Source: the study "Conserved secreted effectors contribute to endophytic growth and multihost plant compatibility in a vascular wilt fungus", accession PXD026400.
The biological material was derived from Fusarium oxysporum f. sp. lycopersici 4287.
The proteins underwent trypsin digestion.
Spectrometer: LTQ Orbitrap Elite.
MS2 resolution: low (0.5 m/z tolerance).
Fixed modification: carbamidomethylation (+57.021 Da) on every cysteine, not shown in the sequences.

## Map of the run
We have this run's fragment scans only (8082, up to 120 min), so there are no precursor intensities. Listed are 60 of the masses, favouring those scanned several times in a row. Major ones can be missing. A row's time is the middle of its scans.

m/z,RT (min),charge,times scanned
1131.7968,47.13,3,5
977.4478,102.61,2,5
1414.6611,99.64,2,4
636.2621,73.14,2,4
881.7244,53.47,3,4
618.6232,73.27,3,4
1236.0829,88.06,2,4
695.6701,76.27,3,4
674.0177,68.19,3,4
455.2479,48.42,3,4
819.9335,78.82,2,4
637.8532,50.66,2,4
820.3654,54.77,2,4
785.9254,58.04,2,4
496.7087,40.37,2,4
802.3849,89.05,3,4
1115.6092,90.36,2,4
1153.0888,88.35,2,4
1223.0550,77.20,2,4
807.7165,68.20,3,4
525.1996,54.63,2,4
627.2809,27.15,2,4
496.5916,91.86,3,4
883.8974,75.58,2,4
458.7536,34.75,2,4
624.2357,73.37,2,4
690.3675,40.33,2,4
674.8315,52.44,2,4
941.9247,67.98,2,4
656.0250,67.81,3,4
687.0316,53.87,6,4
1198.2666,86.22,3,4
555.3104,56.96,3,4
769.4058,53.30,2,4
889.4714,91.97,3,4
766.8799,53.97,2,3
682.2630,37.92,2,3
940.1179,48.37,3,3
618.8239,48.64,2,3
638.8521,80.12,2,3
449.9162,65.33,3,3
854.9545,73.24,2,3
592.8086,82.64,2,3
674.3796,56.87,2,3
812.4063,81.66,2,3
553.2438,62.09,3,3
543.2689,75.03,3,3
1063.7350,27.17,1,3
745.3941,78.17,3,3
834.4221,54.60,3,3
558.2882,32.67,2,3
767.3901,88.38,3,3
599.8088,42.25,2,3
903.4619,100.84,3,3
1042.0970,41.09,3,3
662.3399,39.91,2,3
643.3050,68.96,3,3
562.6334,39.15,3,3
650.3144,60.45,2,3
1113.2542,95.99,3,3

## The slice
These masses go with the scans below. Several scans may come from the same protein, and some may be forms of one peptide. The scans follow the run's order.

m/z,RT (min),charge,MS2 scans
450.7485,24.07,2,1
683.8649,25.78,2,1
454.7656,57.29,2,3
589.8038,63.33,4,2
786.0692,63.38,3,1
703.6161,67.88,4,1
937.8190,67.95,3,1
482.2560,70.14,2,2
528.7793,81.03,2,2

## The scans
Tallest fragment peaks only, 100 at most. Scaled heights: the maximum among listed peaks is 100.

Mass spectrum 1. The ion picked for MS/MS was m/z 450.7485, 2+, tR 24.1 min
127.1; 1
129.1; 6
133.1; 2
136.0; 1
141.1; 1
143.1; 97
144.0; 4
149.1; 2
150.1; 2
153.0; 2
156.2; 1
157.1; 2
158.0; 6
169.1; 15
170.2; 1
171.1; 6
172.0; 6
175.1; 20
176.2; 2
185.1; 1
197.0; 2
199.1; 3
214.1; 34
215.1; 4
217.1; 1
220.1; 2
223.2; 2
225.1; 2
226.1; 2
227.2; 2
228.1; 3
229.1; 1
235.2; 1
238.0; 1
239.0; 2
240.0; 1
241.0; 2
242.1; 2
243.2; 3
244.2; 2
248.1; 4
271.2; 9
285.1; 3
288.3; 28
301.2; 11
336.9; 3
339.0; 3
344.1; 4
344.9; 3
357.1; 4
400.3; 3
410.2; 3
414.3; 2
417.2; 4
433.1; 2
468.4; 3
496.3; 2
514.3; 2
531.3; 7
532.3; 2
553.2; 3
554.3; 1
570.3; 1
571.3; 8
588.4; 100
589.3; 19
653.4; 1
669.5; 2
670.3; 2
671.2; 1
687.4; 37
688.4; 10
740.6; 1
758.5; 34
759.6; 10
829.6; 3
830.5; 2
Suggested sequence: AAAVGNELR [99%]
Protein: FAD-binding PCMH-type domain-containing protein (FOXG_09791, A0A0J9VE01)
Labelled peaks:
m/z 143.1: b2
m/z 158.0: y1-NH3
m/z 175.1: y1
m/z 214.1: b3
m/z 271.2: y2-NH3
m/z 288.3: y2
m/z 400.3: y3-NH3
m/z 417.2: y3
m/z 531.3: y4
m/z 532.3: y4 iso1
m/z 571.3: y5-NH3
m/z 588.4: y5
m/z 589.3: y5 iso1
m/z 687.4: y6
m/z 688.4: y6 iso1
m/z 758.5: y7
m/z 759.6: y7 iso1
m/z 829.6: y8
m/z 830.5: y8 iso1

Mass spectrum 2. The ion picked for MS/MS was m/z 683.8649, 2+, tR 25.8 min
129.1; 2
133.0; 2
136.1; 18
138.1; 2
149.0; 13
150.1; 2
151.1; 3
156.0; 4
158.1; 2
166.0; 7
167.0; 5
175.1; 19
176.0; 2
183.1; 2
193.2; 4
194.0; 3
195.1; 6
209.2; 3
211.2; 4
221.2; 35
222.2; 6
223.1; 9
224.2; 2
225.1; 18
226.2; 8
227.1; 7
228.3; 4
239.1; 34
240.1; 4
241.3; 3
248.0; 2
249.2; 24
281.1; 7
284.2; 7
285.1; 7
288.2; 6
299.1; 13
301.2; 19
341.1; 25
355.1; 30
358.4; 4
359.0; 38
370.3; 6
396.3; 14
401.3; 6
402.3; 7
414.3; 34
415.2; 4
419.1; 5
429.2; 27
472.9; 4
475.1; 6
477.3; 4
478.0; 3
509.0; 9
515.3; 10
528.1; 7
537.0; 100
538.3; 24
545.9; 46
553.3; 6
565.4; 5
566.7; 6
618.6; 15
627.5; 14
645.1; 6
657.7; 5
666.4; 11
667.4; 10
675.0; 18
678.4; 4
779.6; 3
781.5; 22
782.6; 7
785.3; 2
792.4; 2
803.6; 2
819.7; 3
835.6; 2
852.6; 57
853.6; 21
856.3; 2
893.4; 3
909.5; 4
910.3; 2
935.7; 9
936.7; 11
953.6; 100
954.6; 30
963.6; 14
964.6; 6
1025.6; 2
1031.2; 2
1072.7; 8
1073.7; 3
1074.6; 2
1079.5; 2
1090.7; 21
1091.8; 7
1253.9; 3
Suggested sequence: LYHTANEHLLR [99%]
Protein: FAD-binding PCMH-type domain-containing protein (FOXG_09791, A0A0J9VE01)
Labelled peaks:
m/z 136.1: Imm-Y
m/z 175.1: y1
m/z 249.2: a2
m/z 288.2: y2
m/z 396.3: b3-H2O
m/z 401.3: y3
m/z 414.3: b3
m/z 415.2: b3 iso1
m/z 515.3: b4
m/z 537.0: y9-H2O++
m/z 538.3: y4
m/z 545.9: y9++
m/z 618.6: y10-H2O++
m/z 627.5: y10++
m/z 667.4: y5
m/z 675.0: prec-H2O++
m/z 781.5: y6
m/z 782.6: y6 iso1
m/z 835.6: y7-NH3
m/z 852.6: y7
m/z 853.6: y7 iso1
m/z 936.7: y8-NH3
m/z 953.6: y8
m/z 954.6: y8 iso1
m/z 1072.7: y9-H2O
m/z 1090.7: y9
m/z 1091.8: y9 iso1

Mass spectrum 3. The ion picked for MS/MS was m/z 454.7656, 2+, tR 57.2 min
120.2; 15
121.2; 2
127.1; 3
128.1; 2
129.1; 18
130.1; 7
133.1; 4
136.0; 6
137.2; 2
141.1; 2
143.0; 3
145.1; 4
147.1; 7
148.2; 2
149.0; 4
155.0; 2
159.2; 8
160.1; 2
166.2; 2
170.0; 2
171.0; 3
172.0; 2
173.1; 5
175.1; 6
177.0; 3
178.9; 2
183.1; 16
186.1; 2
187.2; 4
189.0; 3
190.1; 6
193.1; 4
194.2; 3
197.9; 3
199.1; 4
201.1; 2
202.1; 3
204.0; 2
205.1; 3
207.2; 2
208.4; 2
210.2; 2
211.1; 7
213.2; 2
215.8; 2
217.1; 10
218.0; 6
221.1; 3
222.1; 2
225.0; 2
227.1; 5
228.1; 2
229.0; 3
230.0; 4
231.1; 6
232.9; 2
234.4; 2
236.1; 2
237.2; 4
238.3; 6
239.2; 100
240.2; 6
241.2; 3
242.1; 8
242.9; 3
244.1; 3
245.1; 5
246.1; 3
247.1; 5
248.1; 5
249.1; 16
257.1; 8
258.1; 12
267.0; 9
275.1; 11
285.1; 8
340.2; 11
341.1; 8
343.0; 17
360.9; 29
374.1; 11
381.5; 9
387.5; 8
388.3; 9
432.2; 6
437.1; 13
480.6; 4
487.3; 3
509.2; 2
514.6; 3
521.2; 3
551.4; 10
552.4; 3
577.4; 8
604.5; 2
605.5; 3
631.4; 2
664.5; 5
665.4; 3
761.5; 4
Suggested sequence: FPLYLQK [95%]
Protein: FAD-binding PCMH-type domain-containing protein (FOXG_09791, A0A0J9VE01)
Labelled peaks:
m/z 129.1: y1-H2O
m/z 136.0: Imm-Y
m/z 147.1: y1
m/z 217.1: a2
m/z 227.1: b2-H2O
m/z 245.1: b2
m/z 257.1: y2-H2O
m/z 258.1: y2-NH3
m/z 275.1: y2
m/z 340.2: b3-H2O
m/z 381.5: y6++
m/z 388.3: y3
m/z 521.2: b4
m/z 551.4: y4
m/z 552.4: y4 iso1
m/z 664.5: y5
m/z 761.5: y6

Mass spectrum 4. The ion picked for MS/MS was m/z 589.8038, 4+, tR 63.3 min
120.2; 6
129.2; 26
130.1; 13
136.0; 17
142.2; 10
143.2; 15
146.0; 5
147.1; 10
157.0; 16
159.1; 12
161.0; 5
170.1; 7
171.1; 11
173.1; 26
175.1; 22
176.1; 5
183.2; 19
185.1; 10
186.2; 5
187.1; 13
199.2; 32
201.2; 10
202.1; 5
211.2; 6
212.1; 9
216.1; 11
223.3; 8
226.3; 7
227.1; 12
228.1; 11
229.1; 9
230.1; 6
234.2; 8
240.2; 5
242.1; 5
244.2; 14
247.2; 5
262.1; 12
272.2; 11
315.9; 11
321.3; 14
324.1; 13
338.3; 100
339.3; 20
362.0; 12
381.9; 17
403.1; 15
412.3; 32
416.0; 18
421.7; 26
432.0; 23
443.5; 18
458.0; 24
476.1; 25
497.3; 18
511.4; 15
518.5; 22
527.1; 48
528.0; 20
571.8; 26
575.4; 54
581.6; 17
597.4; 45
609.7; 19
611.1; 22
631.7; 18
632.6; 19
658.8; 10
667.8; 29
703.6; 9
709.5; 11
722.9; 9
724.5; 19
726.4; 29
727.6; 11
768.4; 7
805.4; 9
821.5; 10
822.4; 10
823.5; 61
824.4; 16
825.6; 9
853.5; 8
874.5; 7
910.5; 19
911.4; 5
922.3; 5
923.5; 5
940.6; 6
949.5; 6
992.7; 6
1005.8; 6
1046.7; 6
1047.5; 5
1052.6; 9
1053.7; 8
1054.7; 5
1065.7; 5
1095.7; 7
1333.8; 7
Suggested sequence: ISKPFHDLNPIAISPESGDYR [99%]
Protein: FAD-binding PCMH-type domain-containing protein (FOXG_09791, A0A0J9VE01)
Labelled peaks:
m/z 120.2: Imm-F
m/z 136.0: Imm-Y
m/z 175.1: y1
m/z 183.2: b2-H2O
m/z 201.2: b2
m/z 321.3: y2-NH3
m/z 338.3: y2
m/z 412.3: y7++
m/z 527.1: b9++
m/z 575.4: b10++
m/z 597.4: y5
m/z 726.4: y6
m/z 805.4: y7-H2O
m/z 823.5: y7
m/z 824.4: y7 iso1
m/z 825.6: b7
m/z 910.5: y8
m/z 911.4: y8 iso1
m/z 1052.6: b9
m/z 1333.8: b12

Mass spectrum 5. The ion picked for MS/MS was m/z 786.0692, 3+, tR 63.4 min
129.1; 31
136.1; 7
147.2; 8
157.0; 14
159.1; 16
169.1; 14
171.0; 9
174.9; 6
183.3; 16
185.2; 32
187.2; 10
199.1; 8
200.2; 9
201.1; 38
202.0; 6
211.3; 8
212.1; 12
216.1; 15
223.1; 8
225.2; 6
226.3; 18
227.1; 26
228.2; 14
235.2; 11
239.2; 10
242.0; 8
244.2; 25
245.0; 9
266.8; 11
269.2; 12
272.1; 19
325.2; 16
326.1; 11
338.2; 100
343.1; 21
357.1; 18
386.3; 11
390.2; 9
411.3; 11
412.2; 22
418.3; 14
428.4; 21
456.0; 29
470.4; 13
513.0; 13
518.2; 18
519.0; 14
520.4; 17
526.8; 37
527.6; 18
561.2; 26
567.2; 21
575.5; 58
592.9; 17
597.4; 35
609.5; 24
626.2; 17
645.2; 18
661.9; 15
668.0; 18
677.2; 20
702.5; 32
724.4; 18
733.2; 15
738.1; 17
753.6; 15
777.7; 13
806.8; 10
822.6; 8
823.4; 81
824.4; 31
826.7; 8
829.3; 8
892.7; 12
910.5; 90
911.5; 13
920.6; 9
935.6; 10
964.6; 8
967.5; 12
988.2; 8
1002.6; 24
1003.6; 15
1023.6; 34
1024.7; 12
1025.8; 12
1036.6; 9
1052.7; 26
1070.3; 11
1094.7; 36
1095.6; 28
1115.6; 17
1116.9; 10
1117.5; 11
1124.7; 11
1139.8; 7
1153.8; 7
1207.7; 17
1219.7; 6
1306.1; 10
Same neutral mass as scan 4, in a different charge state and at about the same time. Recurring here: scan 4's b2, b9, b9++, b10++, y2, y5, y7 and y8.
Suggested sequence: ISKPFHDLNPIAISPESGDYR [99%]
Protein: FAD-binding PCMH-type domain-containing protein (FOXG_09791, A0A0J9VE01)
Labelled peaks:
m/z 136.1: Imm-Y
m/z 201.1: b2
m/z 338.2: y2
m/z 456.0: y8++
m/z 526.8: b9++
m/z 575.5: b10++
m/z 597.4: y5
m/z 823.4: y7
m/z 824.4: y7 iso1
m/z 892.7: y16++
m/z 910.5: y8
m/z 911.5: y8 iso1
m/z 1023.6: y9
m/z 1024.7: y9 iso1
m/z 1052.7: b9
m/z 1094.7: y10
m/z 1095.6: y10 iso1
m/z 1207.7: y11

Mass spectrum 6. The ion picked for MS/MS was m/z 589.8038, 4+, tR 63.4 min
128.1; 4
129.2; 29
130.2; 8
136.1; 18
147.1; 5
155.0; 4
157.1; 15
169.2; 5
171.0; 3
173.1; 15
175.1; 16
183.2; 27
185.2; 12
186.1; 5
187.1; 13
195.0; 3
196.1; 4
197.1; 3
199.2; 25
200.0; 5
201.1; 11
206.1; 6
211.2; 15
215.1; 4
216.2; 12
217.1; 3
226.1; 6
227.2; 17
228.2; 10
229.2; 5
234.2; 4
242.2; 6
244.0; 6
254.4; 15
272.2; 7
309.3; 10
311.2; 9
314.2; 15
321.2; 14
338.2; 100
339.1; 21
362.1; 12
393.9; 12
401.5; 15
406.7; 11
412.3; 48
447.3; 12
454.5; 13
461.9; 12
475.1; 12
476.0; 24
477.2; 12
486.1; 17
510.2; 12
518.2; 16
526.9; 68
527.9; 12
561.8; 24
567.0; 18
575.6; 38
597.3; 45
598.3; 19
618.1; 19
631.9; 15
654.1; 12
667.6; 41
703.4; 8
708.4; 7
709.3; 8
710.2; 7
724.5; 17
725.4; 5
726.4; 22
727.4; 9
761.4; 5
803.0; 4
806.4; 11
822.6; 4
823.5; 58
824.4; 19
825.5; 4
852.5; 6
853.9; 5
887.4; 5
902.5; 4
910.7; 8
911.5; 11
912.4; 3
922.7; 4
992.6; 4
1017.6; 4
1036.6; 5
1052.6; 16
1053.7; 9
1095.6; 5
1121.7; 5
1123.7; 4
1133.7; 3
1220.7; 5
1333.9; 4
Same precursor as scan 4 and at about the same time. The peaks in common include scan 4's b10++, b12, y1, y2, y5, y6, y7 and y7++.
Suggested sequence: ISKPFHDLNPIAISPESGDYR [99%]
Protein: FAD-binding PCMH-type domain-containing protein (FOXG_09791, A0A0J9VE01)
Labelled peaks:
m/z 136.1: Imm-Y
m/z 157.1: y1-H2O
m/z 173.1: a2
m/z 175.1: y1
m/z 183.2: b2-H2O
m/z 201.1: b2
m/z 227.2: y3++
m/z 311.2: b3-H2O
m/z 321.2: y2-NH3
m/z 338.2: y2
m/z 412.3: y7++
m/z 510.2: y4
m/z 526.9: b9++
m/z 575.6: b10++
m/z 597.3: y5
m/z 598.3: y5 iso1
m/z 631.9: b11++
m/z 667.6: b12++
m/z 708.4: y6-H2O
m/z 709.3: y6-NH3
m/z 726.4: y6
m/z 727.4: y6 iso1
m/z 806.4: y7-NH3
m/z 823.5: y7
m/z 824.4: y7 iso1
m/z 910.7: y8 or a8
m/z 1052.6: b9
m/z 1053.7: b9 iso1
m/z 1333.9: b12

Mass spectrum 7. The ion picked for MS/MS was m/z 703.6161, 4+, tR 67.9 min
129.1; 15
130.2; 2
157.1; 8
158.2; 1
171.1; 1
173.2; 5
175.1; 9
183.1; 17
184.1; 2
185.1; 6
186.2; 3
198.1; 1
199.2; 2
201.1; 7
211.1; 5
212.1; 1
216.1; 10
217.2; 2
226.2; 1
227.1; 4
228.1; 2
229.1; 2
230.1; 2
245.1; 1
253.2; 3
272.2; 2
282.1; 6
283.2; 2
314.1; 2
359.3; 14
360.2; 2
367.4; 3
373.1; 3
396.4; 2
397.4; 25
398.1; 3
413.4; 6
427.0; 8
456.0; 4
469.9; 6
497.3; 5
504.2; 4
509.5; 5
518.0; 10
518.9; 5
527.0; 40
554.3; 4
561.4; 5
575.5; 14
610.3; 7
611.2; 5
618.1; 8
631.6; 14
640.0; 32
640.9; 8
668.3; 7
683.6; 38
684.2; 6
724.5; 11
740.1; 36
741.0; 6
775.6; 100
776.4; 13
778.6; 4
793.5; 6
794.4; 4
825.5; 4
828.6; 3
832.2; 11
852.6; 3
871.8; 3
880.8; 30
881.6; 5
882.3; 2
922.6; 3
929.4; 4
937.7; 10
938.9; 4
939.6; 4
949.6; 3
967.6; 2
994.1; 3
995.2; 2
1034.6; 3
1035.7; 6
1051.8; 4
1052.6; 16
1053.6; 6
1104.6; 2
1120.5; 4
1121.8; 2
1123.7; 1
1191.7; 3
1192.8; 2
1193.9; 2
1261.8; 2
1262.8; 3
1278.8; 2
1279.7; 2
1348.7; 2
Compared with scan 4, this peptide measures about 455.25 Da heavier. The peaks in common include that scan's b2, b7, b10++ and y1. Moved by the same mass, divided by the ion's charge: scan 4's y2 to 793.5 (y6 here), y7++ to 640.0 (y11++ here).
Suggested sequence: ISKPFHDLNPIAISPESGDYRDLAR [99%]
Protein: FAD-binding PCMH-type domain-containing protein (FOXG_09791, A0A0J9VE01)
Labelled peaks:
m/z 157.1: y1-H2O
m/z 173.2: a2
m/z 175.1: y1
m/z 183.1: b2-H2O
m/z 201.1: b2
m/z 359.3: y3
m/z 360.2: y3 iso1
m/z 397.4: y6++
m/z 527.0: b9++ or y9++
m/z 575.5: b10++
m/z 640.0: y11++
m/z 683.6: y12++
m/z 740.1: y13++
m/z 775.6: y14++
m/z 793.5: y6
m/z 794.4: y6 iso1
m/z 825.5: b7
m/z 832.2: y15++
m/z 880.8: y16++ or b16++
m/z 937.7: y17++
m/z 994.1: y18++
m/z 1051.8: y19++
m/z 1052.6: y9 or b9
m/z 1262.8: b11

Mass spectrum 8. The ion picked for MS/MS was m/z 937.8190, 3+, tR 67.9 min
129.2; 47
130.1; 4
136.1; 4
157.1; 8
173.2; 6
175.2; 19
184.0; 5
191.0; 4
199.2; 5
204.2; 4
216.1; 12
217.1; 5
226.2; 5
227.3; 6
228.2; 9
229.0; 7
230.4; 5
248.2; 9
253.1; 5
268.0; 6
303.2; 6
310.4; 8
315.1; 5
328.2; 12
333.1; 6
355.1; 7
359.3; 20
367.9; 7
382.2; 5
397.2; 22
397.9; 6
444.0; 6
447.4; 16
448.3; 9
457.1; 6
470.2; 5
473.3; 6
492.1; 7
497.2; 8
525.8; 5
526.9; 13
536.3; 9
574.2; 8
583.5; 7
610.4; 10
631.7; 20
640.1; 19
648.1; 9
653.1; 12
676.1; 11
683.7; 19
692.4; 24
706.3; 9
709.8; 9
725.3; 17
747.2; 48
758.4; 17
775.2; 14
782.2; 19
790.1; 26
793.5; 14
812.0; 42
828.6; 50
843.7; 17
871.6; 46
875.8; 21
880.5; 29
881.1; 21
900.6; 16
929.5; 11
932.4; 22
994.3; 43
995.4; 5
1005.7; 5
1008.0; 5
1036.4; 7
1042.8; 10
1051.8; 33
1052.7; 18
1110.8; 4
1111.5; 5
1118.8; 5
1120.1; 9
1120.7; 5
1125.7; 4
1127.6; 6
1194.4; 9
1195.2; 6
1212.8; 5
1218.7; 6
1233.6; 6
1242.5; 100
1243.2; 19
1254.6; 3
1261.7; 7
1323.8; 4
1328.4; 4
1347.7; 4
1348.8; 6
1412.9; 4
Same neutral mass as scan 7, in a different charge state and at about the same time. Recurring here: scan 7's y1, y3, y6, y6++, y11++, y12++, y18++ and y19++.
Suggested sequence: ISKPFHDLNPIAISPESGDYRDLAR [99%]
Protein: FAD-binding PCMH-type domain-containing protein (FOXG_09791, A0A0J9VE01)
Labelled peaks:
m/z 136.1: Imm-Y
m/z 173.2: a2
m/z 175.2: y1
m/z 228.2: y2-H2O
m/z 359.3: y3
m/z 397.2: y6++
m/z 526.9: b9++ or y9++
m/z 640.1: y11++
m/z 683.7: y12++
m/z 692.4: b6-H2O
m/z 747.2: y20+++
m/z 793.5: y6
m/z 828.6: y22+++
m/z 880.5: y16++ or b16++
m/z 994.3: y18++
m/z 1042.8: y19-H2O++
m/z 1051.8: y19++
m/z 1120.1: y20++
m/z 1242.5: y22++
m/z 1261.7: y11-NH3

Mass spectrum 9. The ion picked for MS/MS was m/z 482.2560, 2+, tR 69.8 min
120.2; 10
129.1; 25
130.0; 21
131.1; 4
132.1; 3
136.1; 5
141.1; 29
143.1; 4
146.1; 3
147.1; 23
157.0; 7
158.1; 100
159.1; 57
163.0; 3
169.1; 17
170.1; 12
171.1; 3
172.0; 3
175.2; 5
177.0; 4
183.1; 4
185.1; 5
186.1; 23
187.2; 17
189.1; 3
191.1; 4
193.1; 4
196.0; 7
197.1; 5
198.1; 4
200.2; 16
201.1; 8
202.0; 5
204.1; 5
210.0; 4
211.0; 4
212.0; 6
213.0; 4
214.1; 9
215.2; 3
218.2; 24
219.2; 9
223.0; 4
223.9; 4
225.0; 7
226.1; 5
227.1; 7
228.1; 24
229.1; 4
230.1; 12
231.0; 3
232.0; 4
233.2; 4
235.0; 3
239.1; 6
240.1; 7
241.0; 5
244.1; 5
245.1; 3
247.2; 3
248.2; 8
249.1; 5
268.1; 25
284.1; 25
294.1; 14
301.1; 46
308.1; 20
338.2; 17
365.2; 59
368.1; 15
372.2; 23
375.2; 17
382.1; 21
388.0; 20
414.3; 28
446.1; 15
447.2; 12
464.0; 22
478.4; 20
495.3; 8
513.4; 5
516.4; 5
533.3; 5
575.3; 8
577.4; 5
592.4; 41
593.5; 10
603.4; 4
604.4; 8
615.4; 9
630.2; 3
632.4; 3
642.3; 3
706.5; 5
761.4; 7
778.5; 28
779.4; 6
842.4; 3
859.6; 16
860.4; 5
Suggested sequence: NAWNLFAK [99%]
Protein: FAD-binding PCMH-type domain-containing protein (FOXG_09791, A0A0J9VE01)
Labelled peaks:
m/z 120.2: Imm-F
m/z 129.1: y1-H2O
m/z 147.1: y1
m/z 158.1: a2
m/z 159.1: Imm-W
m/z 169.1: b2-NH3
m/z 186.1: b2
m/z 200.2: y2-H2O
m/z 218.2: y2
m/z 365.2: y3
m/z 372.2: b3
m/z 478.4: y4
m/z 575.3: y5-NH3
m/z 592.4: y5
m/z 593.5: y5 iso1
m/z 761.4: y6-NH3
m/z 778.5: y6
m/z 779.4: y6 iso1

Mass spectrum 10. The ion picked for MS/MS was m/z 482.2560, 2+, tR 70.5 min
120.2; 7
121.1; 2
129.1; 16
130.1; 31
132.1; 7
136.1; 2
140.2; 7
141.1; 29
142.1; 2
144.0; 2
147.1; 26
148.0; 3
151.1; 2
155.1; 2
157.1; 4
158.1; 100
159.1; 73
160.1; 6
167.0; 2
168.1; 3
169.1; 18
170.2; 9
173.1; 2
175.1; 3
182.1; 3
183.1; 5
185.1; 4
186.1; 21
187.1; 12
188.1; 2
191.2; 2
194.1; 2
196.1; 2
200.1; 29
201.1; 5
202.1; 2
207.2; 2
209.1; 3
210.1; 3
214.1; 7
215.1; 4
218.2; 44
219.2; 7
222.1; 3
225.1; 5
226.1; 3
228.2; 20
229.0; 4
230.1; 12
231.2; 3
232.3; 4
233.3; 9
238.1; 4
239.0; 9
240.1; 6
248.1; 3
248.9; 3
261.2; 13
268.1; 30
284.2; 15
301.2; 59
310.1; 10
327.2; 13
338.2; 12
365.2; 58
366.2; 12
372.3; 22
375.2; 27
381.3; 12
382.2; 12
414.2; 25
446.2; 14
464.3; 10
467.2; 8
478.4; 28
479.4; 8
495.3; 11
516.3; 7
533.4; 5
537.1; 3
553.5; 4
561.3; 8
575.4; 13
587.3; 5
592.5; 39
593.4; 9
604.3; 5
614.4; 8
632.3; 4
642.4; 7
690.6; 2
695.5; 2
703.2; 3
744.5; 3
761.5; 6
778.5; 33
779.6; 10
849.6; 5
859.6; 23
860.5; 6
Same precursor as scan 9. Shared peaks include scan 9's b2, b3, y1, y2, y3, y4, y5 and y6.
Suggested sequence: NAWNLFAK [99%]
Protein: FAD-binding PCMH-type domain-containing protein (FOXG_09791, A0A0J9VE01)
Labelled peaks:
m/z 120.2: Imm-F
m/z 129.1: y1-H2O
m/z 130.1: y1-NH3
m/z 147.1: y1
m/z 158.1: a2
m/z 168.1: b2-H2O
m/z 169.1: b2-NH3
m/z 186.1: b2
m/z 200.1: y2-H2O
m/z 218.2: y2
m/z 365.2: y3
m/z 366.2: y3 iso1
m/z 372.3: b3
m/z 478.4: y4
m/z 479.4: y4 iso1
m/z 575.4: y5-NH3
m/z 592.5: y5
m/z 593.4: y5 iso1
m/z 761.5: y6-NH3
m/z 778.5: y6
m/z 779.6: y6 iso1
m/z 849.6: y7

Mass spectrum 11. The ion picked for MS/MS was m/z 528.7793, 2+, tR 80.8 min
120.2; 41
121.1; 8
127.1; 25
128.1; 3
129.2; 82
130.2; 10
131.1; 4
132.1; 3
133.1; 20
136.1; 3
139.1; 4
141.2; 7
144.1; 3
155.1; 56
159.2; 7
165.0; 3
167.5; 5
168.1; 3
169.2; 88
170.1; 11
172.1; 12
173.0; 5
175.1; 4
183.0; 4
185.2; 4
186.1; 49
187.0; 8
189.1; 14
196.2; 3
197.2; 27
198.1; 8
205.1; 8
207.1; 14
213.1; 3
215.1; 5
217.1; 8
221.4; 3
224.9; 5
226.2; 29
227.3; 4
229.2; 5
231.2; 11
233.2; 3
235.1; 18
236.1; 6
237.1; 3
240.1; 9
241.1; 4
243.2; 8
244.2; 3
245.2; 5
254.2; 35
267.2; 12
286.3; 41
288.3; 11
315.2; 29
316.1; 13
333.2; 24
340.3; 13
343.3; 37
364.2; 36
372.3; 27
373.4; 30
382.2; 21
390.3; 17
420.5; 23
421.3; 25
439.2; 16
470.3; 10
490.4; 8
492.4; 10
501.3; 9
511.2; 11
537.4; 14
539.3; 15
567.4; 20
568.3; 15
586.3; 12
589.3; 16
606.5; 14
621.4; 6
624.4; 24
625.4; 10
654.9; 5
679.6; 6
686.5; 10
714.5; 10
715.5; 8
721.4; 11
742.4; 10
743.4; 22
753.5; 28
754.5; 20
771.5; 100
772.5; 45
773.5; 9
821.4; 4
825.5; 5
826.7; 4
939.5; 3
Suggested sequence: GKFSFFGPVA [99%]
Protein: FAD-binding PCMH-type domain-containing protein (FOXG_09791, A0A0J9VE01)
Labelled peaks:
m/z 120.2: Imm-F
m/z 168.1: b2-H2O
m/z 169.2: b2-NH3
m/z 186.1: b2
m/z 189.1: y2
m/z 286.3: y3
m/z 315.2: b3-H2O
m/z 333.2: b3
m/z 343.3: y4
m/z 420.5: b4
m/z 490.4: y5
m/z 567.4: b5
m/z 714.5: b6
m/z 753.5: b7-H2O
m/z 771.5: b7
m/z 772.5: b7 iso1

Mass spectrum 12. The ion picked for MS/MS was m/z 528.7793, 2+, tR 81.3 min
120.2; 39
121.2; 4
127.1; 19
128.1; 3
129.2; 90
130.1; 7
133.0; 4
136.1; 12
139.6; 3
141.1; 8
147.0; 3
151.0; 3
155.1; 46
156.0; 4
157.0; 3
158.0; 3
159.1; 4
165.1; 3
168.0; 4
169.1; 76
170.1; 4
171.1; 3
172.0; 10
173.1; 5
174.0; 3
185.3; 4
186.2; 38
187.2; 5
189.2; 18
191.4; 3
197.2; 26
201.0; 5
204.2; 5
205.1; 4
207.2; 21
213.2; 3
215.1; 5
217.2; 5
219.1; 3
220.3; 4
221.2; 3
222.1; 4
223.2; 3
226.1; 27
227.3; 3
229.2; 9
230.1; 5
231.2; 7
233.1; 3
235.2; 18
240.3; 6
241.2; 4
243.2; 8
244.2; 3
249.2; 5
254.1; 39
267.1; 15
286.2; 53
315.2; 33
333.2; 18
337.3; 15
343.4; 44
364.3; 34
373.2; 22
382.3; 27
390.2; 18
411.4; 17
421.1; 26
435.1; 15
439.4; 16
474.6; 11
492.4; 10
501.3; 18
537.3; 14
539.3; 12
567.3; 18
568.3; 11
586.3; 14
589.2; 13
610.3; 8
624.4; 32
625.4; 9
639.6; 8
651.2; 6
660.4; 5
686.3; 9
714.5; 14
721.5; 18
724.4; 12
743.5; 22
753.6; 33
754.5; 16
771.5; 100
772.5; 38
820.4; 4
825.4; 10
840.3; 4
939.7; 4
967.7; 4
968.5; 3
Same precursor as scan 11 and at about the same time. The peaks in common include that scan's b2, b3, b5, b6, b7, y2, y3 and y4.
Suggested sequence: GKFSFFGPVA [99%]
Protein: FAD-binding PCMH-type domain-containing protein (FOXG_09791, A0A0J9VE01)
Labelled peaks:
m/z 120.2: Imm-F
m/z 169.1: b2-NH3
m/z 186.2: b2
m/z 189.2: y2
m/z 286.2: y3
m/z 315.2: b3-H2O
m/z 333.2: b3
m/z 343.4: y4
m/z 539.3: a5
m/z 567.3: b5
m/z 714.5: b6
m/z 724.4: y7
m/z 743.5: a7
m/z 771.5: b7
m/z 772.5: b7 iso1
m/z 967.7: b9
m/z 968.5: b9 iso1

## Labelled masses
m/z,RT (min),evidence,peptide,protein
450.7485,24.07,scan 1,AAAVGNELR,FAD-binding PCMH-type domain-containing protein (A0A0J9VE01)
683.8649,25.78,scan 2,LYHTANEHLLR,FAD-binding PCMH-type domain-containing protein (A0A0J9VE01)
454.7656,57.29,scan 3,FPLYLQK,FAD-binding PCMH-type domain-containing protein (A0A0J9VE01)
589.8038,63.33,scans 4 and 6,ISKPFHDLNPIAISPESGDYR,FAD-binding PCMH-type domain-containing protein (A0A0J9VE01)
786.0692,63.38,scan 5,ISKPFHDLNPIAISPESGDYR,FAD-binding PCMH-type domain-containing protein (A0A0J9VE01)
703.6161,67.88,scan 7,ISKPFHDLNPIAISPESGDYRDLAR,FAD-binding PCMH-type domain-containing protein (A0A0J9VE01)
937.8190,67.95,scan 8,ISKPFHDLNPIAISPESGDYRDLAR,FAD-binding PCMH-type domain-containing protein (A0A0J9VE01)
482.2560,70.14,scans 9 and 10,NAWNLFAK,FAD-binding PCMH-type domain-containing protein (A0A0J9VE01)
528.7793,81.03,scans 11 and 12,GKFSFFGPVA,FAD-binding PCMH-type domain-containing protein (A0A0J9VE01)

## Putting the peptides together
- Scans 1, 2, 3, 4, 5, 6, 7, 8, 9, 10, 11 and 12: 7 peptides of FAD-binding PCMH-type domain-containing protein (FOXG_09791, A0A0J9VE01). These scans cover residues 259-269, 310-334, 355-361, 369-376, 435-443 and 493-502 of its 502 residues.